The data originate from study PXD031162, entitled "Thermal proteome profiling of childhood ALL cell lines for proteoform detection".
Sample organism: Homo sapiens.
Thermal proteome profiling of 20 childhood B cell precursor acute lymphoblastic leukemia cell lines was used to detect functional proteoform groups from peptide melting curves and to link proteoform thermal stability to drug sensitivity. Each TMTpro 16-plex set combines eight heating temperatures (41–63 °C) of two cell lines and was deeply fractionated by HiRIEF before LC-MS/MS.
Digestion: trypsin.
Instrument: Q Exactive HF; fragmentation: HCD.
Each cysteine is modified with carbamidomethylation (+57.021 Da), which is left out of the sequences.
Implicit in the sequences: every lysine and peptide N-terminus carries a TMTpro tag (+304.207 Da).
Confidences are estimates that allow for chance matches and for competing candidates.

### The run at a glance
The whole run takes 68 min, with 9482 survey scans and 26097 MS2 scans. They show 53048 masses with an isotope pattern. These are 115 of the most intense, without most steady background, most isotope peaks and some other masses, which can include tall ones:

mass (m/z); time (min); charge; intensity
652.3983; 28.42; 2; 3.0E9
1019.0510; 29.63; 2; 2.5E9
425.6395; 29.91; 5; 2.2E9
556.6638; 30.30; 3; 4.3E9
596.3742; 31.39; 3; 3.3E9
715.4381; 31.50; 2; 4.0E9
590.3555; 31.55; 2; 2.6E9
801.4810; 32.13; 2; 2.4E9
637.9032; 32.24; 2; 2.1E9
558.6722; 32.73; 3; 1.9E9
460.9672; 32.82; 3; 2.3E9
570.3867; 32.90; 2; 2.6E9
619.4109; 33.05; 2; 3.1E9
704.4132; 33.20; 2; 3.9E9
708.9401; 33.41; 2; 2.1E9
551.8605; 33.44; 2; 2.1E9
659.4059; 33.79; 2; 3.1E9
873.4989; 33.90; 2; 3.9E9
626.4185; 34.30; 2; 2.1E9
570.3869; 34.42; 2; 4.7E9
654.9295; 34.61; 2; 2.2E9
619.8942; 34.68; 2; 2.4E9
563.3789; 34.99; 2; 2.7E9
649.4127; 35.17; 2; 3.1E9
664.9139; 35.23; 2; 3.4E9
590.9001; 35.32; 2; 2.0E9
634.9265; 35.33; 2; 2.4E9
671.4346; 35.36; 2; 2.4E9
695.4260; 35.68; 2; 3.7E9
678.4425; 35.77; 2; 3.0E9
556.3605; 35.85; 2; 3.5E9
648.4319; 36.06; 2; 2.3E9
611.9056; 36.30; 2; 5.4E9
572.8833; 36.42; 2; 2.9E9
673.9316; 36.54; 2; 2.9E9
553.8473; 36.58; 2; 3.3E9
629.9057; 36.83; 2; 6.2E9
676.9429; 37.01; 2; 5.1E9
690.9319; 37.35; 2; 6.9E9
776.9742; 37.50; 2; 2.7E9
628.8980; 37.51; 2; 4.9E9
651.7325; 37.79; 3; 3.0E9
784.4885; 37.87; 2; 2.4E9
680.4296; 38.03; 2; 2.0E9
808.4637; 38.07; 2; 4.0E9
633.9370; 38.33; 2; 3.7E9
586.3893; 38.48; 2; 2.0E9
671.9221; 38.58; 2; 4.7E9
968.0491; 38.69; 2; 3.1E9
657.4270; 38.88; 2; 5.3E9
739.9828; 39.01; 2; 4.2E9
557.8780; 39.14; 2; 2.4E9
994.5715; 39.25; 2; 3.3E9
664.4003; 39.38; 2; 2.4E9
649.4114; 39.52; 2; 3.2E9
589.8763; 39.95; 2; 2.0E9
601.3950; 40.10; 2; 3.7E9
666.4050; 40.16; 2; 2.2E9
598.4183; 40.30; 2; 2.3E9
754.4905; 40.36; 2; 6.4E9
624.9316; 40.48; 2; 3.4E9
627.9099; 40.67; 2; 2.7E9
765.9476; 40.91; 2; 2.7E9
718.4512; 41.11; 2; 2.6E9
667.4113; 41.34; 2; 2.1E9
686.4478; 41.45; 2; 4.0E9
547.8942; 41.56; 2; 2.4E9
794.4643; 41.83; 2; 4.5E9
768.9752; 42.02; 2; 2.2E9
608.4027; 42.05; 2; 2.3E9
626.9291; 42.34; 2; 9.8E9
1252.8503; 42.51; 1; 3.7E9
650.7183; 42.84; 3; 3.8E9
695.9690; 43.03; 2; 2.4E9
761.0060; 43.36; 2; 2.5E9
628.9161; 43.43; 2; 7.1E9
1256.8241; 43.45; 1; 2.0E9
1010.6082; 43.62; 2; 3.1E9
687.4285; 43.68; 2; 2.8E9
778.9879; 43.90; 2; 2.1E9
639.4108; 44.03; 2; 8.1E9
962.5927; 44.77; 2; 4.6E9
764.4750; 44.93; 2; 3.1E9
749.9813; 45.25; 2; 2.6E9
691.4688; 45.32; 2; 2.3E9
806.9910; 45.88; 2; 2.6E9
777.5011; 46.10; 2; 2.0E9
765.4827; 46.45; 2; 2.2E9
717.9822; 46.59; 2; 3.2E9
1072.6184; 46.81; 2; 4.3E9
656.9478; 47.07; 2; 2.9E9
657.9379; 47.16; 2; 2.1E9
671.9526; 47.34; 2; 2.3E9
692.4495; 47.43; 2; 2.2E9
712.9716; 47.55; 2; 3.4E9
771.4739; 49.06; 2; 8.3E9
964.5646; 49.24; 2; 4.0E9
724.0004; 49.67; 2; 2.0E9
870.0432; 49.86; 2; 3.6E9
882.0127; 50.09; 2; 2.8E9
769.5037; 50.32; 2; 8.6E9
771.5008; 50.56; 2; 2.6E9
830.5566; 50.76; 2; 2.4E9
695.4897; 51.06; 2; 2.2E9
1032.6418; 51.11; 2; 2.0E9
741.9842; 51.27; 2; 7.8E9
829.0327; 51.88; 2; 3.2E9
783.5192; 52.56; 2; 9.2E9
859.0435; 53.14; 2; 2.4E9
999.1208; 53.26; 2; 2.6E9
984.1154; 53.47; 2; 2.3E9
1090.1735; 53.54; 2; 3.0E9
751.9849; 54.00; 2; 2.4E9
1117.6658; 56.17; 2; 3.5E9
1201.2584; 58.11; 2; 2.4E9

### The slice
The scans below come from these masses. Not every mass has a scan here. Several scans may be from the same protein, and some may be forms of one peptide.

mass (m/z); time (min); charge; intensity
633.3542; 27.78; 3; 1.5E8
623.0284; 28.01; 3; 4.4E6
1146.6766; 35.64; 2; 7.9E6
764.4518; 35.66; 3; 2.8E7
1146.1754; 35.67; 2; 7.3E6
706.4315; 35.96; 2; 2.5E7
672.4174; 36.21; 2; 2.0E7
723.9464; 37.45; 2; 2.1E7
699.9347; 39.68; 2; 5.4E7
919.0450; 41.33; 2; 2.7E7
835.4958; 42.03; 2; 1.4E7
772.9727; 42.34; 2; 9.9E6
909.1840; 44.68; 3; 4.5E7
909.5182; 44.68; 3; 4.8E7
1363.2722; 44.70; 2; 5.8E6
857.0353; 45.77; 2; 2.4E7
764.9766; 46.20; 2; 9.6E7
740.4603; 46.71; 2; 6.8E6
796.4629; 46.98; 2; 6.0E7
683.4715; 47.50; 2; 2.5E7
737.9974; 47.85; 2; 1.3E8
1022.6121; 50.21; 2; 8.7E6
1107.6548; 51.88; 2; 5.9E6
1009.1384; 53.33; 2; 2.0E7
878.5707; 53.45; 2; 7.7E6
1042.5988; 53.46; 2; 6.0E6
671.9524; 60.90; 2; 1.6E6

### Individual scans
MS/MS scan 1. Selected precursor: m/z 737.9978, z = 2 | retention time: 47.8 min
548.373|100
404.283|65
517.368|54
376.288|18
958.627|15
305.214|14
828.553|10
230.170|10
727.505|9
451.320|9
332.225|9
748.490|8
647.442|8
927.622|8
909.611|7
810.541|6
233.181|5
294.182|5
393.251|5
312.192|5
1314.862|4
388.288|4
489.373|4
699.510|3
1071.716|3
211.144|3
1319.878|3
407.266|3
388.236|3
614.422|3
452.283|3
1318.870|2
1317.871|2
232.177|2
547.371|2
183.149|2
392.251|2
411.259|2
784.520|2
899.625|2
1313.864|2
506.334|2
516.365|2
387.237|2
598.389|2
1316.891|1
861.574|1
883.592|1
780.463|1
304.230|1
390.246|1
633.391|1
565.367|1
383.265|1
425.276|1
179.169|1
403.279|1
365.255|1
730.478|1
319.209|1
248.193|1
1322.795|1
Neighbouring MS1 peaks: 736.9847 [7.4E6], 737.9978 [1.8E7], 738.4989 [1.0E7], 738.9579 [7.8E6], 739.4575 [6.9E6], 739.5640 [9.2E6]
Annotated peaks: 548.37 = y2 | 404.28 = b1 | 517.37 = b2 | 376.29 = a1 | 958.63 = y6 | 305.21 = tag ion | 828.55 = b5 | 727.51 = b4 | 451.32 = y1 | 748.49 = y4 | 647.44 = y3 | 927.62 = b6 | 909.61 = b6-H2O | 810.54 = b5-H2O | 294.18 = internal PIT-H2O | 312.19 = internal PIT | 489.37 = a2 | 699.51 = a4 | 1071.72 = y7 | 211.14 = internal LP | 614.42 = b3 | 183.15 = internal LP-CO | 411.26 = internal PITV | 899.63 = a6 | 861.57 = y5 | 425.28 = internal LPIT | 730.48 = y4-H2O
Plausible peptides: {"VLPITVPK": "99%"}

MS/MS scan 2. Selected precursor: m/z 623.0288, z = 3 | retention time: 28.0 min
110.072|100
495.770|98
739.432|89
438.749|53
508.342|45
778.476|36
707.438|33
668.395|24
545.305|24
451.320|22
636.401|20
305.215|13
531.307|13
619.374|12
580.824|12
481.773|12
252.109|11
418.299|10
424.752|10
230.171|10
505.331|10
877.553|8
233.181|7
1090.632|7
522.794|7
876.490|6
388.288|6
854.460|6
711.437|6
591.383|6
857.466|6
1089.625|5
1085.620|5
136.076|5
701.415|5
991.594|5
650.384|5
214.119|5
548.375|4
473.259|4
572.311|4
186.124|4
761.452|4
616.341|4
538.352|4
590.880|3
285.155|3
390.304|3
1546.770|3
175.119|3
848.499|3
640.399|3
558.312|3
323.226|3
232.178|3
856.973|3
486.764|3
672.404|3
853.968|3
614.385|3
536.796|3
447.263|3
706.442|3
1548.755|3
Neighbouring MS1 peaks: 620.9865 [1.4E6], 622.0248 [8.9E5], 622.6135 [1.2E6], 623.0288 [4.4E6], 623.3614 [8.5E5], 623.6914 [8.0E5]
Annotated peaks: nothing assigned
Plausible peptides: unassigned

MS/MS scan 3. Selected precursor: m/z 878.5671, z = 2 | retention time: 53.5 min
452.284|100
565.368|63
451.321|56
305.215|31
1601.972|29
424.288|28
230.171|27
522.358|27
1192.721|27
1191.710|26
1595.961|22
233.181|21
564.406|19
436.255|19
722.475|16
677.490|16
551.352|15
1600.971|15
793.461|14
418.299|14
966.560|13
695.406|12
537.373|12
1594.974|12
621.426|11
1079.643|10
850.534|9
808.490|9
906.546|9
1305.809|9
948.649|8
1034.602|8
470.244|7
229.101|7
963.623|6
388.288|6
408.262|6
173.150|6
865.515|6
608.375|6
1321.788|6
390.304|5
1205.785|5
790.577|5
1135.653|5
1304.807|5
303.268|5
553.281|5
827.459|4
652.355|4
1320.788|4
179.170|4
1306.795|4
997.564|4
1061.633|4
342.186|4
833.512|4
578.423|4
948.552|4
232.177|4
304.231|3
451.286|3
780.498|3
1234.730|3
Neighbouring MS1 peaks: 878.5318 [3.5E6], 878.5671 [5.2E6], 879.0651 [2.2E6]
Annotated peaks: 452.28 = b1 | 451.32 = y1 | 305.22 = tag ion | 424.29 = a1 | 522.36 = y7-H2O++ | 1192.72 = b9 | 564.41 = y2 | 677.49 = y3 | 551.35 = b2 | 966.56 = b7 | 695.41 = b4 | 1079.64 = b8 | 808.49 = b5 | 1305.81 = b10 | 948.65 = y6 | 865.52 = b6 | 608.38 = b3 | 1205.79 = y9 | 790.58 = y4 | 1061.63 = b8-H2O | 948.55 = b7-H2O | 780.50 = a5
Plausible peptides: {"FVGSLGTIIIK": "99%"}

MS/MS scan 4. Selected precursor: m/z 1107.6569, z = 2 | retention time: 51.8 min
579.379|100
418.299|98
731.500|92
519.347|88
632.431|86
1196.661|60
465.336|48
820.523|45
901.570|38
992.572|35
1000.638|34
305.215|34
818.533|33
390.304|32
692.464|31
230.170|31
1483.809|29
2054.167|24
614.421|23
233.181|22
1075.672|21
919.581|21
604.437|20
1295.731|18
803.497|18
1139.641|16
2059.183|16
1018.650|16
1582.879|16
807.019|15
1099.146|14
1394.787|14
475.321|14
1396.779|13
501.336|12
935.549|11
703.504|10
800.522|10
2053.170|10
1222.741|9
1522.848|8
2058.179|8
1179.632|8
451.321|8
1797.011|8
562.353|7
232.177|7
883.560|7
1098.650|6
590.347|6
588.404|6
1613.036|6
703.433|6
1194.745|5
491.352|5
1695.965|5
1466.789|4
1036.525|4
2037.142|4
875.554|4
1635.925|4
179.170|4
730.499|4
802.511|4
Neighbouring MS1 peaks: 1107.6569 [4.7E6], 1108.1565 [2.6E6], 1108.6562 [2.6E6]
Annotated peaks: nothing assigned
Plausible peptides: no reliable match

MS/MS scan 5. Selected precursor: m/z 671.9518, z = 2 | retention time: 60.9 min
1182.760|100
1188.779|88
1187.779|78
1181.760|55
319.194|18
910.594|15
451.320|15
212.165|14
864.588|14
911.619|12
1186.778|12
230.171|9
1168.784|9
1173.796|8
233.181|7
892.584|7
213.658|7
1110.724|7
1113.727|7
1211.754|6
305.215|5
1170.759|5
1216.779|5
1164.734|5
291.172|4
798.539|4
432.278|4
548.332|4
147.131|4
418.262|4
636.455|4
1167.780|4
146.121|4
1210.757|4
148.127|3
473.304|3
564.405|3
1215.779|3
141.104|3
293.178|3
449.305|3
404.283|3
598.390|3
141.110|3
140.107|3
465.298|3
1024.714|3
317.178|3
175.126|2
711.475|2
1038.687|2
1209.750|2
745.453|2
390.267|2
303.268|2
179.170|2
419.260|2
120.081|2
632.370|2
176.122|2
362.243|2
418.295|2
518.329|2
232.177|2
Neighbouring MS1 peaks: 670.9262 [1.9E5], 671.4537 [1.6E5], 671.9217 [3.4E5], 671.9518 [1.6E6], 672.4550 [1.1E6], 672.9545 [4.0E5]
Annotated peaks: nothing assigned
Plausible peptides: unknown

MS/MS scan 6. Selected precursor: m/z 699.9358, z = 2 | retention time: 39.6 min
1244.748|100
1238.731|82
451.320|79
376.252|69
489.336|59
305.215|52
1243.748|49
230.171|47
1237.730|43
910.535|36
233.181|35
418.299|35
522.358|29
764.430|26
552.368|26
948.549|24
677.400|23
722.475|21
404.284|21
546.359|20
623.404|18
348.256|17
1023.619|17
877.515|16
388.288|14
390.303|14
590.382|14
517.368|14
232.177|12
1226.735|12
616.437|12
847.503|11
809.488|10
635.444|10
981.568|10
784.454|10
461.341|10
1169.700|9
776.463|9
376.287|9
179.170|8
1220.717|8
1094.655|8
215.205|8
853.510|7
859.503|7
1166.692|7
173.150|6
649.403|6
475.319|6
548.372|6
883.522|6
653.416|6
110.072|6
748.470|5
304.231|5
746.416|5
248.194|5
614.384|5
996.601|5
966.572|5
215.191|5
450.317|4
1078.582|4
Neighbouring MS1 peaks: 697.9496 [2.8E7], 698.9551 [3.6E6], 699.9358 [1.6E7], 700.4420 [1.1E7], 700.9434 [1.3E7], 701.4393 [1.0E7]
Annotated peaks: 451.32 = y1 | 376.25 = b1 | 489.34 = b2 | 305.22 = tag ion | 910.54 = y6 | 522.36 = y2 | 764.43 = b5 | 948.55 = b7 | 677.40 = b4 | 722.48 = y4 | 546.36 = b3 | 348.26 = a1 | 1023.62 = y7 | 877.52 = b6 | 635.44 = y3 | 461.34 = a2 | 853.51 = y5 | 859.50 = b6-H2O | 649.40 = a4 | 746.42 = b5-H2O
Plausible peptides: {"AIGMSLAK": "99%"}
Another precursor seems to contribute: VIVMTTK, 2+, precursor 700.45. Ions: 517.37 = b2 | 552.37 = y2 | 616.44 = b3 | 653.42 = y3 | 784.45 = y4 | 883.52 = y5

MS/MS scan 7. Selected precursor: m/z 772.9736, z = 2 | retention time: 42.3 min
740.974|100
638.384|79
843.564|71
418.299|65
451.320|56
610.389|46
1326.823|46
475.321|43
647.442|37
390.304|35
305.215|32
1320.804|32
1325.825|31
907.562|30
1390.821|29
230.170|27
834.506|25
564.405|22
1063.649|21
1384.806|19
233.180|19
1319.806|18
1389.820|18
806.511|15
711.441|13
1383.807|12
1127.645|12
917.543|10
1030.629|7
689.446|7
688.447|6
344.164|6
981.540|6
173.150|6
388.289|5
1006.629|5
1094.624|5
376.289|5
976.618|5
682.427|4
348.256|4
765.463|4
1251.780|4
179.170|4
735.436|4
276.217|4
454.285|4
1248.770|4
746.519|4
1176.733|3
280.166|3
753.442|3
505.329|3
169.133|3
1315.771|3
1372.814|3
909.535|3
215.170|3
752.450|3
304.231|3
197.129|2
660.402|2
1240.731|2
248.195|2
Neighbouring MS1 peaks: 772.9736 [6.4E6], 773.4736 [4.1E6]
Annotated peaks: 740.97 = p-CH4SO++ | 638.38 = b3 | 843.56 = y5-CH4SO | 418.30 = b1 | 451.32 = y1 | 610.39 = a3 | 475.32 = b2 | 647.44 = y3-CH4SO | 390.30 = a1 | 305.22 = tag ion | 907.56 = y5 | 834.51 = b5 | 564.41 = y2 | 1063.65 = y7-CH4SO | 806.51 = a5 | 711.44 = y3 | 1127.65 = y7 | 917.54 = b6-CH4SO | 1030.63 = b7-CH4SO | 344.16 = internal PVM[+15.9949] | 981.54 = b6 | 1006.63 = y6-CH4SO | 1094.62 = b7 | 735.44 = b4 | 454.29 = y5++ | 169.13 = internal PV-CO | 197.13 = internal PV
Plausible peptides: {"IGYPVM[+15.9949]IK": "99%"}

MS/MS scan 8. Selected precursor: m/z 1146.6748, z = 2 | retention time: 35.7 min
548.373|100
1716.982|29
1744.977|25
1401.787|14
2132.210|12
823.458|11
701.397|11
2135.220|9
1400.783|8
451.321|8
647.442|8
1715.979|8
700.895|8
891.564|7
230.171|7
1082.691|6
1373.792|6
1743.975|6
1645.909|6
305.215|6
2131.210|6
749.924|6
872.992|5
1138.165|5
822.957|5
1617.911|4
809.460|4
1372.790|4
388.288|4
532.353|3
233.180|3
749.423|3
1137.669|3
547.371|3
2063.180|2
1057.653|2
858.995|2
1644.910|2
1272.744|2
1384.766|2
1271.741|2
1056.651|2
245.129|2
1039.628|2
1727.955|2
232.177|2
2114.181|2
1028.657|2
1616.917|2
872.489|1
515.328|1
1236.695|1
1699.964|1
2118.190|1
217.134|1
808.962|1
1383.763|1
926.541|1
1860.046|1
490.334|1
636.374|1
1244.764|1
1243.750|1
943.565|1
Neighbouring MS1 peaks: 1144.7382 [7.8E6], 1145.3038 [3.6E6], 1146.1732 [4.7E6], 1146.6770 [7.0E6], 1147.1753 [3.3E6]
Annotated peaks: 548.37 = y2 | 1716.98 = a13 isotope | 1744.98 = b13 isotope | 1401.79 = b10 isotope | 823.46 = y12-NH3++ | 701.40 = b10++ isotope | 1400.78 = b10 | 451.32 = y1 | 647.44 = y3 | 1715.98 = a13 | 700.90 = b10++ | 891.56 = y5 | 1373.79 = a10 isotope | 1743.98 = b13 | 1645.91 = y12-NH3 | 305.22 = tag ion | 749.92 = b11++ isotope | 872.99 = b13++ isotope | 1138.17 = p-NH3++ isotope | 822.96 = b12++ | 1617.91 = a12 isotope | 1372.79 = a10 | 532.35 = b2 | 749.42 = b11++ | 1137.67 = p-NH3++ | 1057.65 = b7 isotope | 1644.91 = b12 | 1272.74 = b9 isotope | 1384.77 = b10-NH3 isotope | 1271.74 = b9 | 1056.65 = b7 | 245.13 = internal PF | 1039.63 = b7-NH3 | 1028.66 = a7 | 1616.92 = a12 | 872.49 = b13++ | 515.33 = b2-NH3 | 217.13 = internal PF-CO | 1383.76 = b10-NH3 | 926.54 = b6-NH3 | 636.37 = b9++ | 1244.76 = a9 isotope | 1243.75 = a9 | 943.57 = b6
Plausible peptides: {"ARPNTVISQEPFVPK picked at isotope +1": "99%"}

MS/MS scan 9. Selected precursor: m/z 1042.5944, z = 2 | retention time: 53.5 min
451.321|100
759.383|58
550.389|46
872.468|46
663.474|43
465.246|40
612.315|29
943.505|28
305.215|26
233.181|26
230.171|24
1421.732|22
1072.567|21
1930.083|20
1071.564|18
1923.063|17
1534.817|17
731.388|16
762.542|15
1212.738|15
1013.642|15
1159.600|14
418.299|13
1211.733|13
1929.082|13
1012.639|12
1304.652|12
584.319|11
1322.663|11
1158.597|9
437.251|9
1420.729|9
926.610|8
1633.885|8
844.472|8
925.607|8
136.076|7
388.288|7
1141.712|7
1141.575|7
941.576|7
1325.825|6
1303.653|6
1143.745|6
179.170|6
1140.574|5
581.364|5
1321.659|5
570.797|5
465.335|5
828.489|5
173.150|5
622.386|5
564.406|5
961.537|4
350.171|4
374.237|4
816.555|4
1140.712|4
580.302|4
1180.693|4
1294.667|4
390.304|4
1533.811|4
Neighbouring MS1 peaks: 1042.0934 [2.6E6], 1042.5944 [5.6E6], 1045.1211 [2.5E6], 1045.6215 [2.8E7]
Annotated peaks: 451.32 = y1 | 759.38 = b3 | 550.39 = y2 | 872.47 = b4 | 663.47 = y3 | 465.25 = b1 | 612.32 = b2 | 943.51 = b5 | 305.22 = tag ion | 1421.73 = b9 isotope | 1072.57 = b6 isotope | 1071.56 = b6 | 1534.82 = b10 isotope | 731.39 = a3 | 762.54 = y4 | 1212.74 = y8 isotope | 1013.64 = y6 isotope | 1159.60 = b7 isotope | 1211.73 = y8 | 1012.64 = y6 | 1304.65 = b8-H2O isotope | 584.32 = a2 | 1322.66 = b8 isotope | 1158.60 = b7 | 437.25 = a1 | 1420.73 = b9 | 926.61 = y5 isotope | 844.47 = a4 | 925.61 = y5 | 136.08 = imm Y | 1141.58 = b7-NH3 | 1303.65 = b8-H2O | 1321.66 = b8 | 350.17 = internal SYV | 1533.81 = b10
Plausible peptides: {"CFFIAQSYVLVK picked at isotope +1": "90%"}

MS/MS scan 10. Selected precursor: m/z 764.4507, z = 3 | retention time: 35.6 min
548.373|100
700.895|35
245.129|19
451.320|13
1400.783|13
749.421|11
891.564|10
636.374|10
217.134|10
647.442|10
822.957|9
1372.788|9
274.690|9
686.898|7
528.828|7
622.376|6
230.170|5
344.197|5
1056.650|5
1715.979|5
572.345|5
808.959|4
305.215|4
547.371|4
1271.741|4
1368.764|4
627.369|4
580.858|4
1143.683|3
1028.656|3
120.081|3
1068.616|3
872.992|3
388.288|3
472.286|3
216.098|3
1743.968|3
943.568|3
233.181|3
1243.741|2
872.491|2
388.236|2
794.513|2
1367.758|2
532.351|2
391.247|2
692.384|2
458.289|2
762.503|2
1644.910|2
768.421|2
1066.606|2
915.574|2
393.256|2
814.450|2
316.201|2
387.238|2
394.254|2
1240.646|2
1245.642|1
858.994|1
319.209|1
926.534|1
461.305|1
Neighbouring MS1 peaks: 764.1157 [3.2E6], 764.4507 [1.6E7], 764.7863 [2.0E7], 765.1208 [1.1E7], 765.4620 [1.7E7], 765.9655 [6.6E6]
Annotated peaks: 548.37 = y2 | 700.90 = b10++ | 245.13 = internal PF | 451.32 = y1 | 1400.78 = b10 | 749.42 = b11++ | 891.56 = y5 | 636.37 = b9++ | 217.13 = internal PF-CO | 647.44 = y3 | 822.96 = b12++ | 1372.79 = a10 | 274.69 = y2++ | 528.83 = b7++ | 344.20 = internal PFV | 1056.65 = b7 | 1715.98 = a13 | 572.35 = b8++ | 305.22 = tag ion | 1271.74 = b9 | 627.37 = b9-H2O++ | 1143.68 = b8 | 1028.66 = a7 | 120.08 = imm F | 872.99 = b13++ isotope | 472.29 = b6++ | 216.10 = internal NT | 1743.97 = b13 | 943.57 = b6 | 1243.74 = a9 | 872.49 = b13++ | 794.51 = y4 | 532.35 = b2 | 692.38 = b10-NH3++ | 1644.91 = b12 | 915.57 = a6 | 814.45 = b12-NH3++ | 926.53 = b6-NH3
Plausible peptides: {"ARPNTVISQEPFVPK": "99%"}

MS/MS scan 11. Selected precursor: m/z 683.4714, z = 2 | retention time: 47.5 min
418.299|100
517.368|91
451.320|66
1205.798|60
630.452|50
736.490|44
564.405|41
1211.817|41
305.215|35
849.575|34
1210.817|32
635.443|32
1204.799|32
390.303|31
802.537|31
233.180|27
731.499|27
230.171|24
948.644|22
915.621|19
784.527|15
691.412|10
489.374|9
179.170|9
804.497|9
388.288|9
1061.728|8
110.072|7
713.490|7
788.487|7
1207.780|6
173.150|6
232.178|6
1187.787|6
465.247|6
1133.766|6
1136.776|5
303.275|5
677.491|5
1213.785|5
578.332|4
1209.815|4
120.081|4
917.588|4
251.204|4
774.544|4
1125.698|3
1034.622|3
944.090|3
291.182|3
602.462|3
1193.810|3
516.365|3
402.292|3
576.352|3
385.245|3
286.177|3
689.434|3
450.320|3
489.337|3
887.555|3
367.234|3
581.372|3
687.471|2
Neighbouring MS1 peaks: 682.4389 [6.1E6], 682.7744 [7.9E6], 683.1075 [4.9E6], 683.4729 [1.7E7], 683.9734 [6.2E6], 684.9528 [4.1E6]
Annotated peaks: 418.30 = b1 | 517.37 = b2 | 451.32 = y1 | 630.45 = b3 | 736.49 = y4 | 564.41 = y2 | 305.22 = tag ion | 849.58 = y5 | 635.44 = y3 | 390.30 = a1 | 802.54 = b5 | 731.50 = b4 | 948.64 = y6 | 915.62 = b6 | 784.53 = b5-H2O | 489.37 = a2 | 713.49 = b4-H2O | 774.54 = a5 | 602.46 = a3 | 385.25 = internal VITA | 286.18 = internal ITA
Plausible peptides: {"LVITALK": "99%"}

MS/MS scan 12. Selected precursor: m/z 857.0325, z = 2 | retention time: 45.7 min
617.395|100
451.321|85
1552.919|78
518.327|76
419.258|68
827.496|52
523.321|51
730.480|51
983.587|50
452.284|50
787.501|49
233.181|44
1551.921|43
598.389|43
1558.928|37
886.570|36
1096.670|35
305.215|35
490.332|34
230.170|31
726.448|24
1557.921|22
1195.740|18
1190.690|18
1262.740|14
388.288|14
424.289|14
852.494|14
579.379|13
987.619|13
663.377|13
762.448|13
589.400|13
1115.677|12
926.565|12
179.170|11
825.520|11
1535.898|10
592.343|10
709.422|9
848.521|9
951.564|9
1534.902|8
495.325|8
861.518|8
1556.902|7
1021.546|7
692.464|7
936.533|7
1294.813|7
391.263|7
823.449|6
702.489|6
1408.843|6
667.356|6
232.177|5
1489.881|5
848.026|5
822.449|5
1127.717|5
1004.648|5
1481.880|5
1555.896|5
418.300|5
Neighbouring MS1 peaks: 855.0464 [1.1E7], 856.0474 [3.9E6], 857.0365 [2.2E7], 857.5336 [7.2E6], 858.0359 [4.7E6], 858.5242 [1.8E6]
Annotated peaks: 617.40 = b3 | 451.32 = y1 | 518.33 = b2 | 419.26 = b1 | 827.50 = y4 | 730.48 = b4 | 983.59 = y6 | 787.50 = b5 | 598.39 = y2 | 886.57 = b6 | 1096.67 = y7 | 305.22 = tag ion | 490.33 = a2 | 726.45 = y3 | 1195.74 = y8 | 1262.74 = b9 | 987.62 = b7 | 589.40 = a3 | 1115.68 = b8 | 926.57 = y5 | 709.42 = y3-NH3 | 848.52 = p-NH3++ | 1294.81 = y9 | 391.26 = a1 | 702.49 = a4 | 848.03 = p-H2O++
Plausible peptides: {"NVVLGVTQFK": "99%"}

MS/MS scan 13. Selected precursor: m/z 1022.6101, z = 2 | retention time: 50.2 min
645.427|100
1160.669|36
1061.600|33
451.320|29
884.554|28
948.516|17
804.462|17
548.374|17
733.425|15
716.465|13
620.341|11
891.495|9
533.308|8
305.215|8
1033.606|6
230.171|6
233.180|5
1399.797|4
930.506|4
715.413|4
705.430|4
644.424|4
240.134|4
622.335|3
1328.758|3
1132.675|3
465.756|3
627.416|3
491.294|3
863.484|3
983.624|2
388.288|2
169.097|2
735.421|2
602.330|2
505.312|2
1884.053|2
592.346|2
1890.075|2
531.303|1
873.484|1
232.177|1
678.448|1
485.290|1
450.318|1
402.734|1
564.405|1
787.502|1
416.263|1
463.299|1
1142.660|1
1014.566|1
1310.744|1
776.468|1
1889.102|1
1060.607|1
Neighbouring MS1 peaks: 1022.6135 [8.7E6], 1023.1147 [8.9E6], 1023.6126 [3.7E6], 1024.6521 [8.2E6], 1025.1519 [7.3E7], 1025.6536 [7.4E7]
Annotated peaks: nothing assigned
Plausible peptides: unassigned

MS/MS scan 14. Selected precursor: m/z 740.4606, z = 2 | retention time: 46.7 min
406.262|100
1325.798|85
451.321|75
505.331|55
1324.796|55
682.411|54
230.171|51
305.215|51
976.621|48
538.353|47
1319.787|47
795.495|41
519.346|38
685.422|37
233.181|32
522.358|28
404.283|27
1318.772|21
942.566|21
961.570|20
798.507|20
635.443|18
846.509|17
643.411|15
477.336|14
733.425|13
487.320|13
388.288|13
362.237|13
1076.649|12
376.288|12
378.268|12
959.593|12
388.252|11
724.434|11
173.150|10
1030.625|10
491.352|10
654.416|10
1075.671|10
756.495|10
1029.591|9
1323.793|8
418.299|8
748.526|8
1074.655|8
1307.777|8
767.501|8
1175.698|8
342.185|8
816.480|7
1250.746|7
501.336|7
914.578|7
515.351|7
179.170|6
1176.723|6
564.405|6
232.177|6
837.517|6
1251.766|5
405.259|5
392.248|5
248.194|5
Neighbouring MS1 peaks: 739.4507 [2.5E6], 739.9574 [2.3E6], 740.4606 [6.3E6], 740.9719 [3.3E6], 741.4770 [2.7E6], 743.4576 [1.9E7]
Annotated peaks: 406.26 = b1 | 451.32 = y1 | 682.41 = b3 | 305.22 = tag ion | 538.35 = y2 | 795.50 = b4 | 519.35 = b2 | 685.42 = y3 | 942.57 = b5 | 961.57 = y5 | 798.51 = y4 | 378.27 = a1 | 491.35 = a2 | 654.42 = a3 | 1029.59 = b6 | 1074.66 = y6 | 767.50 = a4 | 501.34 = b2-H2O
Plausible peptides: {"TIYLFSK": "99%"}

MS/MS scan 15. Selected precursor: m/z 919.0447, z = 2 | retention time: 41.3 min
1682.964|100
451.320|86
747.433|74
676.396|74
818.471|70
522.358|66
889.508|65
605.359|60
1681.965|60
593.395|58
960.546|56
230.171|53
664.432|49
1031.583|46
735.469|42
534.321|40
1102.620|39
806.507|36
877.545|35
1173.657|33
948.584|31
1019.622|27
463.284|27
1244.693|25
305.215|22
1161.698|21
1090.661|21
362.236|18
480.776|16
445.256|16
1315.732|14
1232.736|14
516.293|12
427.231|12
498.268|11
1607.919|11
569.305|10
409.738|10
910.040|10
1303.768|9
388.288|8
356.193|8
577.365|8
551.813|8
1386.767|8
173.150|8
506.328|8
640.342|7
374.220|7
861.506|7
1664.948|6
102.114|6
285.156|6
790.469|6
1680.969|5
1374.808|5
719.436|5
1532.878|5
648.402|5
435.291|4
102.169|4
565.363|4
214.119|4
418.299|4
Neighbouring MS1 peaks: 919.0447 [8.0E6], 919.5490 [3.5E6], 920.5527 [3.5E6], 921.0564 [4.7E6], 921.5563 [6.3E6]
Annotated peaks: nothing assigned
Plausible peptides: unassigned

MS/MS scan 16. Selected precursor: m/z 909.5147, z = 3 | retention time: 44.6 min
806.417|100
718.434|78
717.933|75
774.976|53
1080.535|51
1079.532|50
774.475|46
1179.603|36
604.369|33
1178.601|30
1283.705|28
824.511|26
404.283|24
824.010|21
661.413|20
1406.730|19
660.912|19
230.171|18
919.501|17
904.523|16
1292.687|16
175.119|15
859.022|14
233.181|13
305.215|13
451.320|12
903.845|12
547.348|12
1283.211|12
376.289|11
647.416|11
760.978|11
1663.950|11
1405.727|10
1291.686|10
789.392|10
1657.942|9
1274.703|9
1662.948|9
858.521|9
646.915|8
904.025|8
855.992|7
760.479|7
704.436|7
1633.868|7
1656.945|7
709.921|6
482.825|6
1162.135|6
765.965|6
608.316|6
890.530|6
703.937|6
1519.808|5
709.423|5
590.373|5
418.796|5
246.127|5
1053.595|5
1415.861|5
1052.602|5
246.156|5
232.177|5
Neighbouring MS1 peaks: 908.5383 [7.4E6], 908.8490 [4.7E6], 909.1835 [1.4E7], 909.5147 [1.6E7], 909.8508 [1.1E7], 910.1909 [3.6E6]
Annotated peaks: 806.42 = y7 | 718.43 = b7++ isotope | 717.93 = b7++ | 774.98 = b8++ isotope | 1080.54 = y9 isotope | 1079.53 = y9 | 774.48 = b8++ | 1179.60 = y10 isotope | 604.37 = b5++ | 1178.60 = y10 | 824.51 = b9++ isotope | 404.28 = b1 | 824.01 = b9++ | 661.41 = b6++ isotope | 1406.73 = y12 isotope | 660.91 = b6++ | 919.50 = y8 | 904.52 = b10++ isotope | 1292.69 = y11 isotope | 175.12 = y1 | 305.22 = tag ion | 547.35 = b4++ | 376.29 = a1 | 1405.73 = y12 | 1291.69 = y11 | 789.39 = y7-NH3 | 904.03 = b10++ | 709.92 = b7-NH3++ isotope | 482.83 = b3++ | 765.97 = b8-NH3++ | 608.32 = y5 | 709.42 = b7-NH3++ | 418.80 = b2++ | 246.16 = y2
Plausible peptides: {"VKQENLNLVCIPTSFQAR picked at isotope +1": "90%"}

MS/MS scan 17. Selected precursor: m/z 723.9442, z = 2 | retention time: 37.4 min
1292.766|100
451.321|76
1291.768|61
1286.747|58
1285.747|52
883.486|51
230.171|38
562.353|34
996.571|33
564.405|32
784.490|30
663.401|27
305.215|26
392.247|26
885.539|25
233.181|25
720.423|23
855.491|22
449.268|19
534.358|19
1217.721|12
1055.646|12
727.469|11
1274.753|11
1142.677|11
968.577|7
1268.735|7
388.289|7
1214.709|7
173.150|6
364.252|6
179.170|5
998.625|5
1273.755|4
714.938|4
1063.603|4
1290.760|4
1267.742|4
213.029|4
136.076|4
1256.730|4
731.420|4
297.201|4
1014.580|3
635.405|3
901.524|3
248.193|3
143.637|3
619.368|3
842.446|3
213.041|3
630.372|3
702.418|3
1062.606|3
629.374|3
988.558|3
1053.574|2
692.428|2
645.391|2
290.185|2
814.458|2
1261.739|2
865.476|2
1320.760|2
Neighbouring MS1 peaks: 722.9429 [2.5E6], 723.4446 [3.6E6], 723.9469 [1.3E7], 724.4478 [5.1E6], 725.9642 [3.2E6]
Annotated peaks: 451.32 = y1 | 883.49 = b6 | 562.35 = b3 | 996.57 = b7 | 564.41 = y2 | 784.49 = y4 | 663.40 = b4 | 305.22 = tag ion | 392.25 = b1 | 885.54 = y5 | 720.42 = b5 | 855.49 = a6 | 449.27 = b2 | 534.36 = a3 | 1055.65 = y7 | 727.47 = y3 | 968.58 = a7 | 364.25 = a1 | 998.63 = y6 | 714.94 = p-H2O++ | 136.08 = imm Y | 635.41 = a4 | 702.42 = b5-H2O | 692.43 = a5 | 645.39 = b4-H2O | 865.48 = b6-H2O
Plausible peptides: {"SGLTGYIK": "99%"}

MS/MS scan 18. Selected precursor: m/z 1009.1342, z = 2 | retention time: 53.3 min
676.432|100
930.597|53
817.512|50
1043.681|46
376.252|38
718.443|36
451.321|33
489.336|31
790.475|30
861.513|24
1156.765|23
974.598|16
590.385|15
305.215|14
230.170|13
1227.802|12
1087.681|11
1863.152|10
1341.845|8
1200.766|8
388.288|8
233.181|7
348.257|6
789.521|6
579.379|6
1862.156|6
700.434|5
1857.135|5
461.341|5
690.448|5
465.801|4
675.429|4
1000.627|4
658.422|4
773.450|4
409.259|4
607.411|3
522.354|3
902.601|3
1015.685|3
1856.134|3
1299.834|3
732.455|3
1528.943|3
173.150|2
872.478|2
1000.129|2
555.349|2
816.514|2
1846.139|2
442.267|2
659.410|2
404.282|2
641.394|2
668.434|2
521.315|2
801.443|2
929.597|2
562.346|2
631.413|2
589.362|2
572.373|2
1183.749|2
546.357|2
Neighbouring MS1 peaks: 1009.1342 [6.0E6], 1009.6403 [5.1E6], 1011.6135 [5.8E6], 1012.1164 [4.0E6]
Annotated peaks: 676.43 = y3 | 930.60 = b6 | 817.51 = b5 | 1043.68 = b7 | 376.25 = b1 | 718.44 = b4 | 451.32 = y1 | 489.34 = b2 | 790.48 = y4 | 861.51 = y5 | 1156.77 = b8 | 974.60 = y6 | 590.39 = b3 | 305.22 = tag ion | 1227.80 = b9 | 1087.68 = y7 | 1341.85 = b10 | 1200.77 = y8 | 348.26 = a1 | 789.52 = a5 | 579.38 = y2 | 700.43 = b4-H2O | 461.34 = a2 | 690.45 = a4 | 1000.63 = p-NH3++ | 658.42 = y3-H2O | 773.45 = y4-NH3 | 902.60 = a6 | 1015.69 = a7 | 1299.83 = y9 | 1528.94 = y11 | 1000.13 = p-H2O++ | 442.27 = internal ITQV | 659.41 = y3-NH3 | 572.37 = b3-H2O | 1183.75 = y8-NH3
Plausible peptides: {"AITQVLLLANPQK": "99%"}

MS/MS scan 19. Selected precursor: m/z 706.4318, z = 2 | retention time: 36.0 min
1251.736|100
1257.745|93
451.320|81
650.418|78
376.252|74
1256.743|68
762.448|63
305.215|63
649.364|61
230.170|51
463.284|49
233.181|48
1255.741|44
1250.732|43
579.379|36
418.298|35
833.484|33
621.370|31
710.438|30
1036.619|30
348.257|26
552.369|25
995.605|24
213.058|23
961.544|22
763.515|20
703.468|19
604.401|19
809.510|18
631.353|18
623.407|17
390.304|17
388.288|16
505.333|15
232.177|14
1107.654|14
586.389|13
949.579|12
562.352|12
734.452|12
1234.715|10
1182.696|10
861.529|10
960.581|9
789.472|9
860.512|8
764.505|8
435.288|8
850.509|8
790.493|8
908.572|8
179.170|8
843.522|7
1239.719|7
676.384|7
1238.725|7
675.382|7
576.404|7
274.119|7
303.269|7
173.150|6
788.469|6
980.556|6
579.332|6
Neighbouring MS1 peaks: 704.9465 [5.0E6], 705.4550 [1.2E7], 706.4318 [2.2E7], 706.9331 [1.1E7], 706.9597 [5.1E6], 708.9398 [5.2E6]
Annotated peaks: 451.32 = y1 | 650.42 = y3 | 376.25 = b1 | 762.45 = b4 | 305.22 = tag ion | 649.36 = b3 | 463.28 = b2 | 579.38 = y2 | 833.48 = b5 | 621.37 = a3 | 1036.62 = y6 | 348.26 = a1 | 961.54 = b6 | 631.35 = b3-H2O | 949.58 = y5 | 562.35 = y2-NH3 | 734.45 = a4 | 435.29 = a2
Plausible peptides: {"ASWIAQK": "99%"}

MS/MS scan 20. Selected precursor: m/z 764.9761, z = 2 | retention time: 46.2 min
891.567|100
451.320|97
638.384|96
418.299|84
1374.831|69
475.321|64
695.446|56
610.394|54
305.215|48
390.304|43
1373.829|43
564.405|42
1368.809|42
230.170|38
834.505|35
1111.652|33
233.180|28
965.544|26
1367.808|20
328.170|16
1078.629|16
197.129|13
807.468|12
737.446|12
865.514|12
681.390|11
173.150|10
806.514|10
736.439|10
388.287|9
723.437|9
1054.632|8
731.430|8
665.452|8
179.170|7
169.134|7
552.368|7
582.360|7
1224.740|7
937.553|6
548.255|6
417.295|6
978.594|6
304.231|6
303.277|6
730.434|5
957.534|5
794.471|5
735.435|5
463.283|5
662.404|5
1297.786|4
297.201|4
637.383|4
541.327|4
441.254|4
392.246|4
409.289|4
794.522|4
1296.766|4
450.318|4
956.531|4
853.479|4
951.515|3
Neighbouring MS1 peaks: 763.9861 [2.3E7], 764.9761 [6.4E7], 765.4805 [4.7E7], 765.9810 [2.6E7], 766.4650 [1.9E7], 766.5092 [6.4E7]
Compared with scan 7, the neutral mass is about 16.00 Da lighter. Recurring here: that scan's b1, b2, b3, b4, b5, y1 and y2. Moved by the same mass: that scan's b6 to 965.54, b7 to 1078.63, y3 to 695.45, y5 to 891.57, y7 to 1111.65.
Annotated peaks: 891.57 = y5 | 451.32 = y1 | 638.38 = b3 | 418.30 = b1 | 475.32 = b2 | 695.45 = y3 | 610.39 = a3 | 305.22 = tag ion | 390.30 = a1 | 564.41 = y2 | 834.51 = b5 | 1111.65 = y7 | 965.54 = b6 | 328.17 = internal PVM | 1078.63 = b7 | 197.13 = internal PV | 806.51 = a5 | 1054.63 = y6 | 169.13 = internal PV-CO | 937.55 = a6 | 735.44 = b4 | 441.25 = internal PVMI
Plausible peptides: {"IGYPVMIK": "99%"}

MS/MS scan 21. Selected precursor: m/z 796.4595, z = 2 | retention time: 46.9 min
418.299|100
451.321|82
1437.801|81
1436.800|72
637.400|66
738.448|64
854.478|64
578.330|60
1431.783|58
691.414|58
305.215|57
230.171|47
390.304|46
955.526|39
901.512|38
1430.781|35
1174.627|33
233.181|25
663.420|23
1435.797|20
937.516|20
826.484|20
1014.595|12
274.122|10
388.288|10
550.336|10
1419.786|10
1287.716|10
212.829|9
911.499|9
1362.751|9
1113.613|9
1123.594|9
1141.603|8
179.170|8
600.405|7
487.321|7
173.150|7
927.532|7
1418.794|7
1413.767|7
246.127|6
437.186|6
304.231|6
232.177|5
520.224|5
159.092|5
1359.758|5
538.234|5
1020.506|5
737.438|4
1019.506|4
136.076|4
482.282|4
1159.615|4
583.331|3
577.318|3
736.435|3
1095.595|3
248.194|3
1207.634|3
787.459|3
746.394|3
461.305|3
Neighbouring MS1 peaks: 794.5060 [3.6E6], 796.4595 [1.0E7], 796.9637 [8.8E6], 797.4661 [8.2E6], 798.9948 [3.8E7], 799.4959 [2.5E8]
Annotated peaks: 418.30 = b1 | 451.32 = y1 | 637.40 = y2 | 738.45 = y3 | 854.48 = b4 | 578.33 = b2 | 691.41 = b3 | 305.22 = tag ion | 390.30 = a1 | 955.53 = b5 | 901.51 = y4 | 1174.63 = y6 | 663.42 = a3 | 937.52 = b5-H2O | 826.48 = a4 | 1014.60 = y5 | 274.12 = internal CL | 550.34 = a2 | 1113.61 = a6 | 1123.59 = b6-H2O | 1141.60 = b6 | 927.53 = a5 | 246.13 = internal CL-CO | 437.19 = internal CLY | 159.09 = imm W | 538.23 = internal CLYT | 136.08 = imm Y | 787.46 = p-H2O++
Plausible peptides: {"ICLYTWK": "99%"}

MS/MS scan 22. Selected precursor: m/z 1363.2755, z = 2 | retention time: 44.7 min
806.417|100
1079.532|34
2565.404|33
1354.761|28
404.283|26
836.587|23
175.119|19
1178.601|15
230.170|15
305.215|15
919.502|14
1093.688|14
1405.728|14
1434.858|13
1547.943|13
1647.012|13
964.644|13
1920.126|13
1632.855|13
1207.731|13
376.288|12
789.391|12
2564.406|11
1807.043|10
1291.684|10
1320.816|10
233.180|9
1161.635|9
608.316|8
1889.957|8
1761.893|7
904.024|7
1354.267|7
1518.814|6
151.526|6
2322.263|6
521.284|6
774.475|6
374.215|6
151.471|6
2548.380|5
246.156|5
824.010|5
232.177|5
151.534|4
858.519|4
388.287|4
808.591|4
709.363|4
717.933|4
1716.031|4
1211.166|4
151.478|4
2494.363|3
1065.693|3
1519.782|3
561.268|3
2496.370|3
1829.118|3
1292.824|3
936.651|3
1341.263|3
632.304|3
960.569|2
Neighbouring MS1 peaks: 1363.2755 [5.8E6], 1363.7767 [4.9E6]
Annotated peaks: 806.42 = y7 | 1079.53 = y9 | 1354.76 = p-NH3++ | 404.28 = b1 | 836.59 = b2 | 175.12 = y1 | 1178.60 = y10 | 305.22 = tag ion | 919.50 = y8 | 1093.69 = b4 | 1405.73 = y12 | 1434.86 = b7 | 1547.94 = b8 | 1647.01 = b9 | 964.64 = b3 | 1920.13 = b11 | 1632.86 = y14 | 1207.73 = b5 | 376.29 = a1 | 789.39 = y7-NH3 | 1807.04 = b10 | 1291.68 = y11 | 1320.82 = b6 | 1161.64 = y17++ | 608.32 = y5 | 1889.96 = y16 | 1761.89 = y15 | 904.02 = b10++ | 1354.27 = p-H2O++ | 1518.81 = y13 | 2322.26 = y17 | 521.28 = y4 | 374.22 = y3 | 246.16 = y2 | 824.01 = b9++ | 808.59 = a2 | 709.36 = y6 | 1065.69 = a4 | 561.27 = internal PTSFQ | 1292.82 = a6 | 936.65 = a3 | 632.30 = internal PTSFQA | 960.57 = b11++
Plausible peptides: {"VKQENLNLVCIPTSFQAR": "99%"}

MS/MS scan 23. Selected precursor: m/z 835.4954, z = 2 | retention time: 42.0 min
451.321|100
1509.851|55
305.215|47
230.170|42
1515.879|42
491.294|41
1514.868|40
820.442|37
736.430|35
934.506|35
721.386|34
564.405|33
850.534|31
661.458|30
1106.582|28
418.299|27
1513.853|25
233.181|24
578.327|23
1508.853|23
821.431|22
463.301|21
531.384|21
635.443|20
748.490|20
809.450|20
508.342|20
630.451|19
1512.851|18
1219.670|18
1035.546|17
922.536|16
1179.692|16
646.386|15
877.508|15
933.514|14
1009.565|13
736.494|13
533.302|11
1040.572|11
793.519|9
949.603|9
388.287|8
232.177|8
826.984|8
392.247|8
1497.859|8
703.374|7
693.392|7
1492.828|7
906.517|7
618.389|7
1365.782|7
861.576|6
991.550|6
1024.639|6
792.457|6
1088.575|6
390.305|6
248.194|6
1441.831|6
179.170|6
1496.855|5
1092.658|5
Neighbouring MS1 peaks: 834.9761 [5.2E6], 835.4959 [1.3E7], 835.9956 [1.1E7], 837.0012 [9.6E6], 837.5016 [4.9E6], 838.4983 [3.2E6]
Annotated peaks: 451.32 = y1 | 305.22 = tag ion | 491.29 = b1 | 721.39 = b3 | 564.41 = y2 | 850.53 = y5 | 1106.58 = b7 | 578.33 = b2 | 463.30 = a1 | 635.44 = y3 | 1219.67 = b8 | 1035.55 = b6 | 1179.69 = y8 | 736.49 = y4 | 949.60 = y6 | 826.98 = p-NH3++ | 703.37 = b3-H2O | 693.39 = a3 | 1088.58 = b7-H2O | 1092.66 = y7
Plausible peptides: {"WSE[+14.0157]VNTAIK": "90%"}

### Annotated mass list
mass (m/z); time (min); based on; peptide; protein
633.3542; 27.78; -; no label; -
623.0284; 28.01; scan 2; no label; -
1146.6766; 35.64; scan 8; ARPNTVISQEPFVPK picked at isotope +1; TPX2
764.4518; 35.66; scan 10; ARPNTVISQEPFVPK; TPX2
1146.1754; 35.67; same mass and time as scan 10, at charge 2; ARPNTVISQEPFVPK; TPX2
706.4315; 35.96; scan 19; ASWIAQK; CTBS
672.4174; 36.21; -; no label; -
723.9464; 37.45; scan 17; SGLTGYIK; SRP68
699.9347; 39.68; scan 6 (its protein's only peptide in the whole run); AIGMSLAK; AUH (rests on one peptide)
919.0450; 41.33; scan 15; no label; -
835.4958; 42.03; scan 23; WSE[+14.0157]VNTAIK; RPIA
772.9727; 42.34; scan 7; IGYPVM[+15.9949]IK; MCCC1 (or a close relative)
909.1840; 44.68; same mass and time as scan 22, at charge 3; VKQENLNLVCIPTSFQAR; RPIA
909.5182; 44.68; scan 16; VKQENLNLVCIPTSFQAR picked at isotope +1; RPIA
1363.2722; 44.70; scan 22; VKQENLNLVCIPTSFQAR; RPIA
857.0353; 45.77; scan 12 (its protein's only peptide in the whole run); NVVLGVTQFK; DENND4A (rests on one peptide)
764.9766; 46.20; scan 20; IGYPVMIK; MCCC1 (or a close relative)
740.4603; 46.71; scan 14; TIYLFSK; MCCC1
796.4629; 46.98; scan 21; ICLYTWK; ELP2
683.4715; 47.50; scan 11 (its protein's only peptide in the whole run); LVITALK; ZER1 (rests on one peptide)
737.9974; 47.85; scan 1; VLPITVPK; TPX2
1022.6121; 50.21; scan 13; no label; -
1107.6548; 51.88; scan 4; no label; -
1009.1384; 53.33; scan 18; AITQVLLLANPQK; GGA1
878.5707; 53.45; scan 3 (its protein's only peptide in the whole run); FVGSLGTIIIK; MTMR9 (rests on one peptide)
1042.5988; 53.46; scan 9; CFFIAQSYVLVK picked at isotope +1; SRP68
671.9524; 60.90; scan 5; no label; -

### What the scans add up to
- Scans 1, 8 and 10: 2 peptides of Targeting protein for Xklp2 (TPX2, Q9ULW0). These scans cover residues 478-485 and 627-641 of its 747 residues.
- Scans 7, 14 and 20: 2 peptides of Methylcrotonoyl-CoA carboxylase subunit alpha, mitochondrial (MCCC1, Q96RQ3). These scans cover residues 198-205 and 617-623 of its 725 residues. 1 of the peptides could also come from a close relative.
- Scans 9 and 17: 2 peptides of Signal recognition particle subunit SRP68 (SRP68, Q9UHB9). These scans cover residues 466-477 and 613-620 of its 627 residues.
- Scans 16, 22 and 23: 2 peptides of Ribose-5-phosphate isomerase (RPIA, P49247). These scans cover residues 119-136 and 268-276 of its 311 residues.